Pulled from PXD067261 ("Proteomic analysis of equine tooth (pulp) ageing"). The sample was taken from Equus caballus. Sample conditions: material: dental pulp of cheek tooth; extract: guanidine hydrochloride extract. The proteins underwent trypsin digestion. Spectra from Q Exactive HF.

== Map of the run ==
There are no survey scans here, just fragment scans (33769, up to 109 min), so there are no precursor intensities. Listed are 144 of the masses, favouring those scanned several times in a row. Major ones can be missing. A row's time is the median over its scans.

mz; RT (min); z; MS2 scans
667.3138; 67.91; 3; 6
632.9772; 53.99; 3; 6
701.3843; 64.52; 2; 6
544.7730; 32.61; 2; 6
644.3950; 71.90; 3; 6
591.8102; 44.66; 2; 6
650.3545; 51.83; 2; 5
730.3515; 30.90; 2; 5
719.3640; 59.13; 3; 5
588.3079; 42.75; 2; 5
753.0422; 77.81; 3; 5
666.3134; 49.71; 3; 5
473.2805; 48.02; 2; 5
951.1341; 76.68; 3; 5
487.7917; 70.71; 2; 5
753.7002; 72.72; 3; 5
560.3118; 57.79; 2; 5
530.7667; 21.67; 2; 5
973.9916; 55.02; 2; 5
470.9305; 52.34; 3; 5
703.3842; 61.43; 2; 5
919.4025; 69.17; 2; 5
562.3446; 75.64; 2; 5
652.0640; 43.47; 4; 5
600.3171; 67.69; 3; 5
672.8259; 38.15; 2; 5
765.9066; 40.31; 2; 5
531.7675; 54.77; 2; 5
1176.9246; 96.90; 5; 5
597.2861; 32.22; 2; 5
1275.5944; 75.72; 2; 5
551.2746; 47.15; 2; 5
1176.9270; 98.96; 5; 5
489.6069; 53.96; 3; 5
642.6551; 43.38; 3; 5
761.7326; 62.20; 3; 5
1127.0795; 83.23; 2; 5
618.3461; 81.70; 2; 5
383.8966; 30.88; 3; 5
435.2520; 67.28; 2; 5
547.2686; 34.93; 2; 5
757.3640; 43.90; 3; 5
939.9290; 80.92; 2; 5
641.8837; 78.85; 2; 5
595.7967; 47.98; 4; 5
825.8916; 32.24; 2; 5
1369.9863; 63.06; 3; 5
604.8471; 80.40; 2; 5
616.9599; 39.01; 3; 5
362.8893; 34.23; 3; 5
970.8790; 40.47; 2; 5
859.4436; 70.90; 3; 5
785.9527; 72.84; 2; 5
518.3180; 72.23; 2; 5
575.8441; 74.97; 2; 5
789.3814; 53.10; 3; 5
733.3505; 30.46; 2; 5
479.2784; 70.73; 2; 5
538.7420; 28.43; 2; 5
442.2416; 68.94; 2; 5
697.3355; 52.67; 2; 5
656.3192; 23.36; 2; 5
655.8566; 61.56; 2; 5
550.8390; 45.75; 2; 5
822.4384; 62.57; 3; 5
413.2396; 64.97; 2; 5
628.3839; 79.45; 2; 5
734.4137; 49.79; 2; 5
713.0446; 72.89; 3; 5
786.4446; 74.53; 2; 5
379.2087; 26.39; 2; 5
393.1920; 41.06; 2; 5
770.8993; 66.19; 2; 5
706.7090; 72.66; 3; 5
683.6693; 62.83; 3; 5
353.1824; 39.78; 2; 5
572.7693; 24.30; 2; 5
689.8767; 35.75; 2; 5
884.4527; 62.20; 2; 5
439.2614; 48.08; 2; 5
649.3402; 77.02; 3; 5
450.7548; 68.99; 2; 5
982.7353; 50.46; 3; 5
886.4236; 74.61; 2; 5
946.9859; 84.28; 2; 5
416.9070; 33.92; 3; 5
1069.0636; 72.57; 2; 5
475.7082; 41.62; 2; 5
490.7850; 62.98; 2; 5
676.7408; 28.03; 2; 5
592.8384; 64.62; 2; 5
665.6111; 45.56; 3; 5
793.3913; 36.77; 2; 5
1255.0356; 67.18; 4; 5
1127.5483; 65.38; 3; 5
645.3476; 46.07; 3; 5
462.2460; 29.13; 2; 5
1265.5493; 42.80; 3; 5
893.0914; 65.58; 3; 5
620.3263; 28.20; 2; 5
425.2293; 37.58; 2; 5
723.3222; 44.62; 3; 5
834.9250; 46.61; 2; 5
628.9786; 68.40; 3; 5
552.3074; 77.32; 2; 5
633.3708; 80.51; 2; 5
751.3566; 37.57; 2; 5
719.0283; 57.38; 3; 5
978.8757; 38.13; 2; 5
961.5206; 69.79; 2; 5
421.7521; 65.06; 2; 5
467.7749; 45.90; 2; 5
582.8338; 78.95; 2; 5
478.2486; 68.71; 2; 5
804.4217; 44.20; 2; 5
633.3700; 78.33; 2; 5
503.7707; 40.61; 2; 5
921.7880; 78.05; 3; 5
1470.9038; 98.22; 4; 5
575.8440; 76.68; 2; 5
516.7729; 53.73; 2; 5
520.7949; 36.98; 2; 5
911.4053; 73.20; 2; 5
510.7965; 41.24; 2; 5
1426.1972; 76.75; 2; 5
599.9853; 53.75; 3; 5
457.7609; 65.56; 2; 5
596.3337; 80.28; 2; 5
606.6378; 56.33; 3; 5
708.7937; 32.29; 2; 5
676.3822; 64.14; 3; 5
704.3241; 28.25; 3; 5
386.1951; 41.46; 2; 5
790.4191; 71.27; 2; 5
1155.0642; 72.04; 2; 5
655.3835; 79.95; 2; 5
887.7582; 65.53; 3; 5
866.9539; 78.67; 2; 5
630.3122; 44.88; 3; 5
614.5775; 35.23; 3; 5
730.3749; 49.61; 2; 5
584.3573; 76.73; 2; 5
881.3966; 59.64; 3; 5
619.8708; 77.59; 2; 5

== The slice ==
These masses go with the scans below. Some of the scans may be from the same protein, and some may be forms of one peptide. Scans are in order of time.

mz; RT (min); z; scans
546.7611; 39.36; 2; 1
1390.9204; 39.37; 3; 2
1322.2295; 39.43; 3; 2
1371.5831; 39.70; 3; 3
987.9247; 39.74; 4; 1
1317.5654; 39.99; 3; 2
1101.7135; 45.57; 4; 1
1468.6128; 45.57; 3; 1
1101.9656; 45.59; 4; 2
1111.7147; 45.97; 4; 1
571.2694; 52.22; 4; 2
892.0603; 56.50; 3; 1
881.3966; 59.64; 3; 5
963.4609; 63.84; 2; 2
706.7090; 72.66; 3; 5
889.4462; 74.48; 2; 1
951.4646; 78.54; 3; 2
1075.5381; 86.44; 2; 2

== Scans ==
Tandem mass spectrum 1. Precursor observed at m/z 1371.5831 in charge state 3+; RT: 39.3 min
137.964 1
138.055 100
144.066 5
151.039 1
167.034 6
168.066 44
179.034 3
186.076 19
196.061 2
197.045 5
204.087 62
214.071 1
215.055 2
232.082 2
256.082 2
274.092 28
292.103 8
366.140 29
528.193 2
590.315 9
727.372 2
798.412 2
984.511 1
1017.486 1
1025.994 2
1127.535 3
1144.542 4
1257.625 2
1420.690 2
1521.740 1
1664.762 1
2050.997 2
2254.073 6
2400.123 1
Proposed peptide: SSLN[+2059.7349]QTYIC[+57.0215]SVAHPASSTK as its M+2 isotope
Confidence in the match: 0.90
Labelled peaks: 138.055 = ox HexNAc fragment, 204.087 = ox HexNAc, 168.066 = ox HexNAc-2H2O, 366.140 = ox HexHexNAc, 274.092 = ox NeuAc-H2O, 186.076 = ox HexNAc-H2O, 590.315 = y6, 292.103 = ox NeuAc, 2254.073 = Y1, 144.066 = ox HexNAc fragment, 1144.542 = y11, 727.372 = y7, 798.412 = y8, 2050.997 = Y0, 1257.625 = y12, 1420.690 = y13, 1025.994 = Y0(2+), 528.193 = ox Hex2HexNAc, 984.511 = y10, 1521.740 = y14, 2400.123 = Y1+Fuc

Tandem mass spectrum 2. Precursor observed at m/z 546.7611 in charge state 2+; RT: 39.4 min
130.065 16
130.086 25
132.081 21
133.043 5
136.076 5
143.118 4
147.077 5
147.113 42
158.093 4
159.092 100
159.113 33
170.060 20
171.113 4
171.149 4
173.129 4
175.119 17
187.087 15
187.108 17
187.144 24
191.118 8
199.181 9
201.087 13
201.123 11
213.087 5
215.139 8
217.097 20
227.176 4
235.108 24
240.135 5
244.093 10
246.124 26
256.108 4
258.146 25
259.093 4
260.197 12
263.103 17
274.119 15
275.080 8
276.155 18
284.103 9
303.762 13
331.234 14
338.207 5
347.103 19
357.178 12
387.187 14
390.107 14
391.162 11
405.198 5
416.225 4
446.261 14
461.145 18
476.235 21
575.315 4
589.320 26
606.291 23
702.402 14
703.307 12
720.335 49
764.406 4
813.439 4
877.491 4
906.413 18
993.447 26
Proposed peptide: VSWNC[+57.0215]DALK
Confidence in the match: 0.99
Labelled peaks: 159.092 = W immonium, 720.335 = y6, 147.113 = y1, 159.113 = a2, 993.447 = y8, 130.086 = y1-NH3, 606.291 = y5, 347.103 = C[+57.0215]DA internal, 906.413 = y7, 461.145 = NC[+57.0215]DA internal, 187.108 = b2, 331.234 = y3, 446.261 = y4, 390.107 = NC[+57.0215]D internal, 260.197 = y2, 703.307 = y6-NH3, 133.043 = C(cam) immonium

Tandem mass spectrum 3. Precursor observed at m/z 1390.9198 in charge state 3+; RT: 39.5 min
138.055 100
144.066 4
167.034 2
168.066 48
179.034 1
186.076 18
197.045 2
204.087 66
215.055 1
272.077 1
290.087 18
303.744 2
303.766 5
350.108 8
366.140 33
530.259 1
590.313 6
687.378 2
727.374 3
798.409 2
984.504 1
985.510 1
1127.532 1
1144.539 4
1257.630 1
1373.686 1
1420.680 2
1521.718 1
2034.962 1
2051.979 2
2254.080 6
Proposed peptide: none found

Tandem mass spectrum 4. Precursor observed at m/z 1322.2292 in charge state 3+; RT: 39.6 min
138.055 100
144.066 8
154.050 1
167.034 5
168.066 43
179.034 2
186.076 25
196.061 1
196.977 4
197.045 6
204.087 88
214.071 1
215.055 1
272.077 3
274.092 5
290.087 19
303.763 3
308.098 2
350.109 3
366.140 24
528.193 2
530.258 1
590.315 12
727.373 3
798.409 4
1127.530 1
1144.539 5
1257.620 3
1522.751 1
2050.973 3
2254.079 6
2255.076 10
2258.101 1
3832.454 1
Proposed peptide: SSLNQTYIC[+57.0215]SVAHPASSTK with an N-glycan of about 1914 Da, composition not settled
Confidence in the match: 0.90
Labelled peaks: 138.055 = ox HexNAc fragment, 204.087 = ox HexNAc, 168.066 = ox HexNAc-2H2O, 186.076 = ox HexNAc-H2O, 366.140 = ox HexHexNAc, 590.315 = y6, 2255.076 = Y1 isotope, 144.066 = ox HexNAc fragment, 2254.079 = Y1, 1144.539 = y11, 274.092 = ox NeuAc-H2O, 798.409 = y8, 727.373 = y7, 1257.620 = y12, 2050.973 = Y0, 528.193 = ox Hex2HexNAc, 530.258 = b5

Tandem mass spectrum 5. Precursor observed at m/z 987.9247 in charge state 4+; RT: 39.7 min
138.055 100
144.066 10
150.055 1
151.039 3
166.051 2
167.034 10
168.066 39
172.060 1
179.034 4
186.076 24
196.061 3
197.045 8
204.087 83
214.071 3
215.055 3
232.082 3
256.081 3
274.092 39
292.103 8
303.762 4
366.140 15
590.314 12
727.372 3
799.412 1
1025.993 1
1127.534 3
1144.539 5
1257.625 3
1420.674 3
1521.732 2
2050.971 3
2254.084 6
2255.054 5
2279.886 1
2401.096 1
Proposed peptide: not identified

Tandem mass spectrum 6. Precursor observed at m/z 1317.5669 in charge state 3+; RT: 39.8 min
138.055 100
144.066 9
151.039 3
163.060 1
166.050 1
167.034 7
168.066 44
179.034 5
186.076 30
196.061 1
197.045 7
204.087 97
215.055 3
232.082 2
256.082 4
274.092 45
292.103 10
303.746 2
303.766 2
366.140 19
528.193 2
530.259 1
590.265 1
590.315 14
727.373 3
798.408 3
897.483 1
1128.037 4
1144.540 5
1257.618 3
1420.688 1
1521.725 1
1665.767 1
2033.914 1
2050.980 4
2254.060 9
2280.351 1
Proposed peptide: SSLNQTYIC[+57.0215]SVAHPASSTK, glycosylated (about 1899 Da of glycan, composition uncertain), taking the precursor as the M+1 isotope peak
Confidence in the match: 0.90
Labelled peaks: 138.055 = ox HexNAc fragment, 204.087 = ox HexNAc, 168.066 = ox HexNAc-2H2O, 186.076 = ox HexNAc-H2O, 366.140 = ox HexHexNAc, 590.315 = y6, 144.066 = ox HexNAc fragment, 2254.060 = Y1, 1144.540 = y11, 2050.980 = Y0, 727.373 = y7, 798.408 = y8, 1257.618 = y12, 528.193 = ox Hex2HexNAc, 1420.688 = y13, 1521.725 = y14, 897.483 = y9, 530.259 = b5

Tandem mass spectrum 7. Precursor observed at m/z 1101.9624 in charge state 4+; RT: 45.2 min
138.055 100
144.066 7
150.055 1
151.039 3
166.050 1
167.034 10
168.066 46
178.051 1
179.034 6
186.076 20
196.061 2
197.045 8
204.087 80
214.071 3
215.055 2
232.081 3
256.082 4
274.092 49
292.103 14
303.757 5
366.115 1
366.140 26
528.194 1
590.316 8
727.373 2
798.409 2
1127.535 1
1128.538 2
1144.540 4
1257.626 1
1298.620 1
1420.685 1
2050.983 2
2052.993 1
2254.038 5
Proposed peptide: unidentified

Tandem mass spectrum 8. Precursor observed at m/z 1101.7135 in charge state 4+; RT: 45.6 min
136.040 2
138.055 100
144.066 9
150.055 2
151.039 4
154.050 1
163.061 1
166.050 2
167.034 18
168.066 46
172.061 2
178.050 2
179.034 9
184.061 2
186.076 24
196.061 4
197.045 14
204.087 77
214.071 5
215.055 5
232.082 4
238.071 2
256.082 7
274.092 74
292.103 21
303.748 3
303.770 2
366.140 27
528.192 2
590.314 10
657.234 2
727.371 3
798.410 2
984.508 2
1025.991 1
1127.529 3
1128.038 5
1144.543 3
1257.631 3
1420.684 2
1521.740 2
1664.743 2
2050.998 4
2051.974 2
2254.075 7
Proposed peptide: SSLNQTYIC[+57.0215]SVAHPASSTK with an N-glycan of about 2353 Da, composition not settled
Confidence in the match: 0.90
Labelled peaks: 138.055 = ox HexNAc fragment, 204.087 = ox HexNAc, 168.066 = ox HexNAc-2H2O, 366.140 = ox HexHexNAc, 186.076 = ox HexNAc-H2O, 590.314 = y6, 144.066 = ox HexNAc fragment, 2254.075 = Y1, 2050.998 = Y0, 1144.543 = y11, 1257.631 = y12, 1127.529 = y11-NH3, 727.371 = y7, 528.192 = ox Hex2HexNAc, 798.410 = y8, 1420.684 = y13, 1521.740 = y14, 984.508 = y10, 1025.991 = Y0(2+)

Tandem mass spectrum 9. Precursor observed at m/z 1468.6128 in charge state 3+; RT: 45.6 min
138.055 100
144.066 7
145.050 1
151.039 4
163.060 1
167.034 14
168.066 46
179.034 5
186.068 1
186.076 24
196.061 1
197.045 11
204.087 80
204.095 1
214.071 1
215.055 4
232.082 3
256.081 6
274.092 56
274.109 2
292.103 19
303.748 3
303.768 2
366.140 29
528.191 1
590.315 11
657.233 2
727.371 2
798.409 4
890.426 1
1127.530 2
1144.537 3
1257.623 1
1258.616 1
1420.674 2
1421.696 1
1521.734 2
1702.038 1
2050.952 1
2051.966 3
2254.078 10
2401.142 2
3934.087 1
Proposed peptide: no reliable match

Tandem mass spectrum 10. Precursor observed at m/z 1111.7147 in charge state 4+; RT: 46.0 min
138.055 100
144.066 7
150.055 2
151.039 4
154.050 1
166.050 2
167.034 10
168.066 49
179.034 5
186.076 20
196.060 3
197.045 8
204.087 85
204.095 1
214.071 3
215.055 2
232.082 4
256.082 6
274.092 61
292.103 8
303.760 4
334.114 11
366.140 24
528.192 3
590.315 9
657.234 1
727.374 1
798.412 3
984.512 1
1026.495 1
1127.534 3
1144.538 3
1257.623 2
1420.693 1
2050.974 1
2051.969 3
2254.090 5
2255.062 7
Proposed peptide: no confident match

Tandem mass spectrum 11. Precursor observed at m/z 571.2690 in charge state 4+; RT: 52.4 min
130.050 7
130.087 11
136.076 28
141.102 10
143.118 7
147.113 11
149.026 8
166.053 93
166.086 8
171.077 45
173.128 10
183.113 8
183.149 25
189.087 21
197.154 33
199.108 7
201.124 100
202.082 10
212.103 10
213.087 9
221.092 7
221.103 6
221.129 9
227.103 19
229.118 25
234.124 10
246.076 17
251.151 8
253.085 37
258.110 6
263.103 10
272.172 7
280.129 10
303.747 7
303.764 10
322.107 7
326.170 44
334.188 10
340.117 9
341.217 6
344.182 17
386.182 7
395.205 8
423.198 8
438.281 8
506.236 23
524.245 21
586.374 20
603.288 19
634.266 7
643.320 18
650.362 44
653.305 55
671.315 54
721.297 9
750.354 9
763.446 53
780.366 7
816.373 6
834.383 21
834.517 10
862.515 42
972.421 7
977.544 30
Proposed peptide: GDIHTFPLDLSNSAHHSLSSM[+15.9949]
Confidence in the match: 0.90
Labelled peaks: 166.053 = y1, 653.305 = b6-H2O, 671.315 = b6, 326.170 = PLD internal, 253.085 = y2, 506.236 = b5-H2O, 189.087 = y2-CH4SO, 524.245 = b5, 643.320 = a6, 212.103 = b4(2+), 340.117 = y3, 750.354 = b7-H2O, 423.198 = b4, 395.205 = a4, 322.107 = y3-H2O, 386.182 = HTF internal, 972.421 = y9

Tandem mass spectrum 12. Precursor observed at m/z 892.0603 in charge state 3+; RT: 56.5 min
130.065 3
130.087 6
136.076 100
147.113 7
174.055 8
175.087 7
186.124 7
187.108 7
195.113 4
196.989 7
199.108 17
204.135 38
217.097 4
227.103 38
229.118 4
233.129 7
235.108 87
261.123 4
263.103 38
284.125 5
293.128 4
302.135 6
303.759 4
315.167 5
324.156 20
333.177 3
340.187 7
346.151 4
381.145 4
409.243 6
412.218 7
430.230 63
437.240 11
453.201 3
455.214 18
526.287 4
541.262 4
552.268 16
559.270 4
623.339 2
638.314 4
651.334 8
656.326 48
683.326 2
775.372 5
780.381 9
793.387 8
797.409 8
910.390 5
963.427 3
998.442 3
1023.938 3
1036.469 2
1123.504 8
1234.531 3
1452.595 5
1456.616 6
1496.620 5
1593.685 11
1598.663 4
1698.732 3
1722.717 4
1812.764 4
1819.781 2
Proposed peptide: DFYPPEIDVEW[+31.9898]QSNEHPEPEGK
Confidence in the match: 0.90
Labelled peaks: 136.076 = Y immonium, 235.108 = a2, 430.230 = y4, 656.326 = y6, 263.103 = b2, 204.135 = y2, 227.103 = PE internal, 324.156 = PPE internal, 455.214 = PEID internal, 199.108 = PE-CO internal, 552.268 = PPEID internal, 437.240 = PPEI internal, 1123.504 = y10, 793.387 = y7, 651.334 = PPEIDV internal, 233.129 = YP-CO internal, 412.218 = y4-H2O, 187.108 = y2-NH3, 147.113 = y1, 186.124 = y2-H2O, 340.187 = PEI internal, 130.087 = y1-NH3, 315.167 = y3-H2O, 284.125 = PEG internal, 1452.595 = y12-NH3, 775.372 = y7-H2O, 638.314 = y6-H2O, 195.113 = PP internal, 1598.663 = y13, 541.262 = y5-H2O, 559.270 = y5, 229.118 = ID internal, 1812.764 = y15, 261.123 = YP internal, 333.177 = y3, 963.427 = y16(2+), 453.201 = y8-NH3(2+), 1234.531 = y11-NH3, 1036.469 = y9, 683.326 = PEIDVE internal

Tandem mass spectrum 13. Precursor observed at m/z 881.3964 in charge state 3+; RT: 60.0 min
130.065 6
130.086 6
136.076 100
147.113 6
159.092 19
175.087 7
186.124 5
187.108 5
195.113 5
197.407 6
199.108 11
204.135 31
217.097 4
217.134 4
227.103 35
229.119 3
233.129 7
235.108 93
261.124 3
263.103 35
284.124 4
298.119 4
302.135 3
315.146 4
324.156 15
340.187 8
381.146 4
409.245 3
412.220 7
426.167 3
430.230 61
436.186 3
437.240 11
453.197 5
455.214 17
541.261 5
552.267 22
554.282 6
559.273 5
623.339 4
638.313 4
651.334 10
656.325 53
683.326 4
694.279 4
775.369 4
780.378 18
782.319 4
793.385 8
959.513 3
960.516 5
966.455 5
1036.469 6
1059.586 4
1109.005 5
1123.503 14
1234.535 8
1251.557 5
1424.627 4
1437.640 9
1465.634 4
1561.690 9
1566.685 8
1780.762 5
Compared with scan 12, this peptide measures about 31.99 Da lighter. Shared peaks include scan 12's y1, y2, y4, y5, y6, y7, y9 and y10. Moved by the same mass: that scan's y13 to 1566.685.
Proposed peptide: DFYPPEIDVEWQSNEHPEPEGK
Confidence in the match: 0.99
Labelled peaks: 136.076 = Y immonium, 235.108 = a2, 430.230 = y4, 656.325 = y6, 263.103 = b2, 227.103 = PE internal, 204.135 = y2, 552.267 = PPEID internal, 159.092 = W immonium, 455.214 = PEID internal, 324.156 = PPE internal, 1123.503 = y10, 437.240 = PPEI internal, 199.108 = PE-CO internal, 651.334 = PPEIDV internal, 1437.640 = y12, 340.187 = PEI internal, 1234.535 = y11-NH3, 1566.685 = y13, 793.385 = y7, 233.129 = YP-CO internal, 412.220 = y4-H2O, 1036.469 = y9, 130.086 = y1-NH3, 147.113 = y1, 554.282 = PEIDV internal, 541.261 = y5-H2O, 186.124 = y2-H2O, 1109.005 = y19(2+), 195.113 = PP internal, 453.197 = PEPE internal, 187.108 = y2-NH3, 1251.557 = y11, 559.273 = y5, 775.369 = y7-H2O, 683.326 = PEIDVE internal, 638.313 = y6-H2O, 284.124 = PEG internal, 315.146 = WQ internal, 229.119 = ID internal, 426.167 = b3, 261.124 = YP internal

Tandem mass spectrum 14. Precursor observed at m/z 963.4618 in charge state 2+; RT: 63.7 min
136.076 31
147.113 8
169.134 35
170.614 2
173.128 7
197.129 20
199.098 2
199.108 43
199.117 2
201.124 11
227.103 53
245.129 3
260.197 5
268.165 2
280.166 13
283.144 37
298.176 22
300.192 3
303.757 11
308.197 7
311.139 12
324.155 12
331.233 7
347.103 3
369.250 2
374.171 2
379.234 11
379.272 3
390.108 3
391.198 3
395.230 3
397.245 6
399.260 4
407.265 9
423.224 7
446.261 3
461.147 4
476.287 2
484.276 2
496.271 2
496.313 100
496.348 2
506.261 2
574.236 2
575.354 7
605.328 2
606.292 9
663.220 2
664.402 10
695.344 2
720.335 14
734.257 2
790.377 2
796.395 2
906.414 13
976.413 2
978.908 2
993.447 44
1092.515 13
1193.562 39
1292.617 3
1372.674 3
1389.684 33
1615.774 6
Compared with scan 2, the neutral mass is about 833.40 Da heavier. Recurring here: that scan's y1, y2, y3, y4, y5, y6, y7 and y8.
Proposed peptide: YFPEPVTVSWNC[+57.0215]DALK
Confidence in the match: 0.99
Labelled peaks: 993.447 = y8, 1193.562 = y10, 283.144 = a2, 1389.684 = y12, 136.076 = Y immonium, 298.176 = PVT internal, 720.335 = y6, 906.414 = y7, 280.166 = PVT-H2O internal, 1092.515 = y9, 311.139 = b2, 324.155 = PEP internal, 606.292 = y5, 147.113 = y1, 331.233 = y3, 423.224 = PEPV internal, 1615.774 = y14, 397.245 = PVTV internal, 260.197 = y2, 461.147 = NC[+57.0215]DA internal, 390.108 = NC[+57.0215]D internal, 446.261 = y4, 300.192 = VTV internal, 347.103 = C[+57.0215]DA internal, 374.171 = FPE internal, 484.276 = PVTVS internal, 976.413 = y8-NH3, 695.344 = y12(2+)

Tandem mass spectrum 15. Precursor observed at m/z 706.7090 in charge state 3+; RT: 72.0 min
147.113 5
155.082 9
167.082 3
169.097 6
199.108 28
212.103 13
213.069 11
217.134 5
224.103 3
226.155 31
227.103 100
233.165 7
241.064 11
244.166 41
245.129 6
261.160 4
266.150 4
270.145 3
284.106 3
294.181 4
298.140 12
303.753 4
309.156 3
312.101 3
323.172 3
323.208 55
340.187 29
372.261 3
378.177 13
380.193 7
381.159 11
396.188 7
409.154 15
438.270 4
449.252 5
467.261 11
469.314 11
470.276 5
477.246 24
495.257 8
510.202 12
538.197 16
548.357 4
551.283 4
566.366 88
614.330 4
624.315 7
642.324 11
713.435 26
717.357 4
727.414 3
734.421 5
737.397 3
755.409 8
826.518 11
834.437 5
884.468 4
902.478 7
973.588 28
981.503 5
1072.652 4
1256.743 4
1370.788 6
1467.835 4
Proposed peptide: C[+39.9949]PAPELPGGPSVFIFPPKPK
Confidence in the match: 0.75
Labelled peaks: 566.366 = y5, 323.208 = PPK internal, 244.166 = y2, 226.155 = y2-H2O, 340.187 = PEL internal, 973.588 = y8, 713.435 = y6, 538.197 = b5, 409.154 = b4, 212.103 = PGG internal, 298.140 = APE internal, 510.202 = a5, 469.314 = y4, 826.518 = y7, 213.069 = a2, 241.064 = b2, 381.159 = a4, 495.257 = PGGPSV internal, 396.188 = PGGPS internal, 1370.788 = y13, 470.276 = FPPK internal, 147.113 = y1, 734.421 = y14(2+), 551.283 = PELPGG internal, 1072.652 = y9, 1256.743 = y11, 1467.835 = y14, 266.150 = PAP internal, 309.156 = PGGP internal, 312.101 = b3, 372.261 = y3, 284.106 = a3

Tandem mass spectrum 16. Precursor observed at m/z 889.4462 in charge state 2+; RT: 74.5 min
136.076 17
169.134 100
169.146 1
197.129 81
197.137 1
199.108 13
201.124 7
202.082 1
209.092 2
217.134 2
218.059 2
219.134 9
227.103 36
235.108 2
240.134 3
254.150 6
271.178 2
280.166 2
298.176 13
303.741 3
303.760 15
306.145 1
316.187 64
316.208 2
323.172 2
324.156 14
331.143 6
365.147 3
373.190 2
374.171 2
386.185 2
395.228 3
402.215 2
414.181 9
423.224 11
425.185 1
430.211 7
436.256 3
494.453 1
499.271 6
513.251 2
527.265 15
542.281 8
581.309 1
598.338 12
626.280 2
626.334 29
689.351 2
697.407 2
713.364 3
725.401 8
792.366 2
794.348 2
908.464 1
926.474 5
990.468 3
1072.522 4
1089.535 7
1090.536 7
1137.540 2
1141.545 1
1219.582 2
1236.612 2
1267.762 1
Proposed peptide: VPVGC[+57.0215]LVSNYFPEPVT
Confidence in the match: 0.99
Labelled peaks: 169.134 = a2, 197.129 = b2, 316.187 = y3, 227.103 = PE internal, 626.334 = b6, 136.076 = Y immonium, 527.265 = PVGC[+57.0215]L internal, 324.156 = PEP internal, 298.176 = y3-H2O, 199.108 = PE-CO internal, 598.338 = a6, 423.224 = PEPV internal, 414.181 = PVGC[+57.0215] internal, 219.134 = y2, 542.281 = y5, 725.401 = b7, 201.124 = y2-H2O, 1090.536 = b10 isotope, 1089.535 = b10, 430.211 = VGC[+57.0215]L internal, 254.150 = PVG internal, 331.143 = GC[+57.0215]L internal, 926.474 = b9, 1072.522 = b10-NH3, 365.147 = SNY internal, 1236.612 = b11, 689.351 = y6, 218.059 = GC[+57.0215] internal, 373.190 = C[+57.0215]LV internal, 1219.582 = b11-NH3, 513.251 = b5, 697.407 = a7, 374.171 = FPE internal, 209.092 = PE-H2O internal, 425.185 = NYF internal, 908.464 = b9-H2O, 306.145 = PEP-H2O internal, 202.082 = SN internal

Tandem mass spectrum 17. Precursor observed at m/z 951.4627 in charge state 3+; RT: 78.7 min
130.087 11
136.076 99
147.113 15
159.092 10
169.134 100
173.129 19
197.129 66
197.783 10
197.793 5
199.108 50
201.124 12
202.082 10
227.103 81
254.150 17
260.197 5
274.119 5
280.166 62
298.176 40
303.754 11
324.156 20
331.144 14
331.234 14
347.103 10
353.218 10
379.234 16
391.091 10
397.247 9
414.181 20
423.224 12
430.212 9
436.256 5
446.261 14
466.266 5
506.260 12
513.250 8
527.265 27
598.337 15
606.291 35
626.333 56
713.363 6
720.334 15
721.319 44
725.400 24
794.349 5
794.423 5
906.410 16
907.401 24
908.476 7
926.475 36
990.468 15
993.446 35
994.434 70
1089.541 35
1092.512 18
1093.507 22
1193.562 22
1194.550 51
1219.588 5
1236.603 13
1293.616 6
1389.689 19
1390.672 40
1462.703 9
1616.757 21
Compared with scan 14, this peptide measures about 926.46 Da heavier. The peaks in common include scan 14's y1, y2, y3, y4 and y5.
Proposed peptide: VPVGC[+57.0215]LVSNYFPEPVTVSWN[+0.9840]C[+57.0215]DALK
Confidence in the match: 0.95
Labelled peaks: 169.134 = a2, 136.076 = Y immonium, 227.103 = PE internal, 994.434 = y8, 197.129 = b2, 280.166 = PVT-H2O internal, 626.333 = b6, 1194.550 = y10, 199.108 = PE-CO internal, 721.319 = y6, 1390.672 = y12, 298.176 = PVT internal, 926.475 = b9, 1089.541 = b10, 606.291 = y5, 527.265 = PVGC[+57.0215]L internal, 907.401 = y7, 725.400 = b7, 1093.507 = y9, 1616.757 = y14, 324.156 = PEP internal, 414.181 = PVGC[+57.0215] internal, 173.129 = VT-CO internal, 254.150 = PVG internal, 598.337 = a6, 147.113 = y1, 446.261 = y4, 331.234 = y3, 331.144 = GC[+57.0215]L internal, 1236.603 = b11, 423.224 = PEPV internal, 201.124 = VT internal, 130.087 = y1-NH3, 202.082 = SN internal, 391.091 = N[+0.9840]C[+57.0215]D internal, 159.092 = W immonium, 347.103 = C[+57.0215]DA internal, 353.218 = b4, 430.212 = VGC[+57.0215]L internal, 397.247 = PVTV internal, 1462.703 = b13, 513.250 = b5, 1293.616 = y11, 794.423 = b8-H2O, 274.119 = SW internal, 1219.588 = b11-NH3, 260.197 = y2

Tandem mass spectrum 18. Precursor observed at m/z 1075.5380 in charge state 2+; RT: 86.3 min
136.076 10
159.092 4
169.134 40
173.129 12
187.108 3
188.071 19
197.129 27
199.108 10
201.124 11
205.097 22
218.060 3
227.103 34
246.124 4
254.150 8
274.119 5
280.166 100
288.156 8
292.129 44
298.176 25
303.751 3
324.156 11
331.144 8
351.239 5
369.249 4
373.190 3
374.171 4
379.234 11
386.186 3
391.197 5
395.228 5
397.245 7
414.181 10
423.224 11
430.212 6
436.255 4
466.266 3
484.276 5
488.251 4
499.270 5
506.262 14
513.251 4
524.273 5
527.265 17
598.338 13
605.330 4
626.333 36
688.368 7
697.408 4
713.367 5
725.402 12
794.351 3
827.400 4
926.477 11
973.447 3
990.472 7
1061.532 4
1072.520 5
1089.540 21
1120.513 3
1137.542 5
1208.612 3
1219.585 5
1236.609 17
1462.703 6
Relative to scan 16, this peptide measures about 372.18 Da heavier. The peaks in common include that scan's b2, b5, b6, b7, b9, b10 and b11. Shifted by that mass: that scan's y3 to 688.368 (y6 here), y6 to 1061.532 (y9 here).
Proposed peptide: VPVGC[+57.0215]LVSNYFPEPVTVSW
Confidence in the match: 0.99
Labelled peaks: 280.166 = PVT-H2O internal, 292.129 = y2, 169.134 = a2, 626.333 = b6, 197.129 = b2, 298.176 = PVT internal, 205.097 = y1, 1089.540 = b10, 527.265 = PVGC[+57.0215]L internal, 1236.609 = b11, 598.338 = a6, 725.402 = b7, 926.477 = b9, 423.224 = PEPV internal, 324.156 = PEP internal, 414.181 = PVGC[+57.0215] internal, 136.076 = Y immonium, 254.150 = PVG internal, 288.156 = TVS internal, 331.144 = GC[+57.0215]L internal, 397.245 = PVTV internal, 688.368 = y6, 430.212 = VGC[+57.0215]L internal, 1462.703 = b13, 484.276 = PVTVS internal, 274.119 = y2-H2O, 391.197 = y3, 524.273 = PEPVT internal, 1072.520 = b10-NH3, 1219.585 = b11-NH3, 697.408 = a7, 374.171 = FPE internal, 159.092 = W immonium, 513.251 = b5, 1061.532 = y9, 373.190 = y3-H2O, 1208.612 = a11

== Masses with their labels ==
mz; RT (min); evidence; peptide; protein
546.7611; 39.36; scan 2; VSWNC[+57.0215]DALK; IGHM
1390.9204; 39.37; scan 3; unknown; -
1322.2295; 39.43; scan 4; SSLNQTYIC[+57.0215]SVAHPASSTK plus an N-glycan near 1914 Da; its composition is open; IGHM
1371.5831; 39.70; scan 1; SSLN[+2059.7349]QTYIC[+57.0215]SVAHPASSTK as its M+2 isotope; IGHM
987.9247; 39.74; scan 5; unknown; -
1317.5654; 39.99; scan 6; SSLNQTYIC[+57.0215]SVAHPASSTK with an N-glycan of about 1899 Da, composition not settled, taking the precursor as the M+1 isotope peak; IGHM
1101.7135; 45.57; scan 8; SSLNQTYIC[+57.0215]SVAHPASSTK carrying about 2353 Da of N-glycan of unsettled composition; IGHM
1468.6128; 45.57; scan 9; unknown; -
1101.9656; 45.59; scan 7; unknown; -
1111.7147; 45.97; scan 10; unknown; -
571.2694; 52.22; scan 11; GDIHTFPLDLSNSAHHSLSSM[+15.9949]; IGHM
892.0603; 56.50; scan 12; DFYPPEIDVEW[+31.9898]QSNEHPEPEGK; IGHM
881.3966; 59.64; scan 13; DFYPPEIDVEWQSNEHPEPEGK; IGHM
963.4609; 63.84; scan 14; YFPEPVTVSWNC[+57.0215]DALK; IGHM
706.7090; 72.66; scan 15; C[+39.9949]PAPELPGGPSVFIFPPKPK (uncertain); IGHM, if the peptide is right
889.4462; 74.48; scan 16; VPVGC[+57.0215]LVSNYFPEPVT; IGHM
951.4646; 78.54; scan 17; VPVGC[+57.0215]LVSNYFPEPVTVSWN[+0.9840]C[+57.0215]DALK; IGHM
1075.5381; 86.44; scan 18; VPVGC[+57.0215]LVSNYFPEPVTVSW; IGHM

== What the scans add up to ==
- Scans 1, 2, 4, 6, 8, 11, 12, 13, 14, 16, 17 and 18: 8 peptides of Immunoglobulin heavy constant mu (IGHM, H9GZQ9). These scans cover residues 152-197, 203-221 and 378-399 of its 525 residues. Scan 15 may belong here too.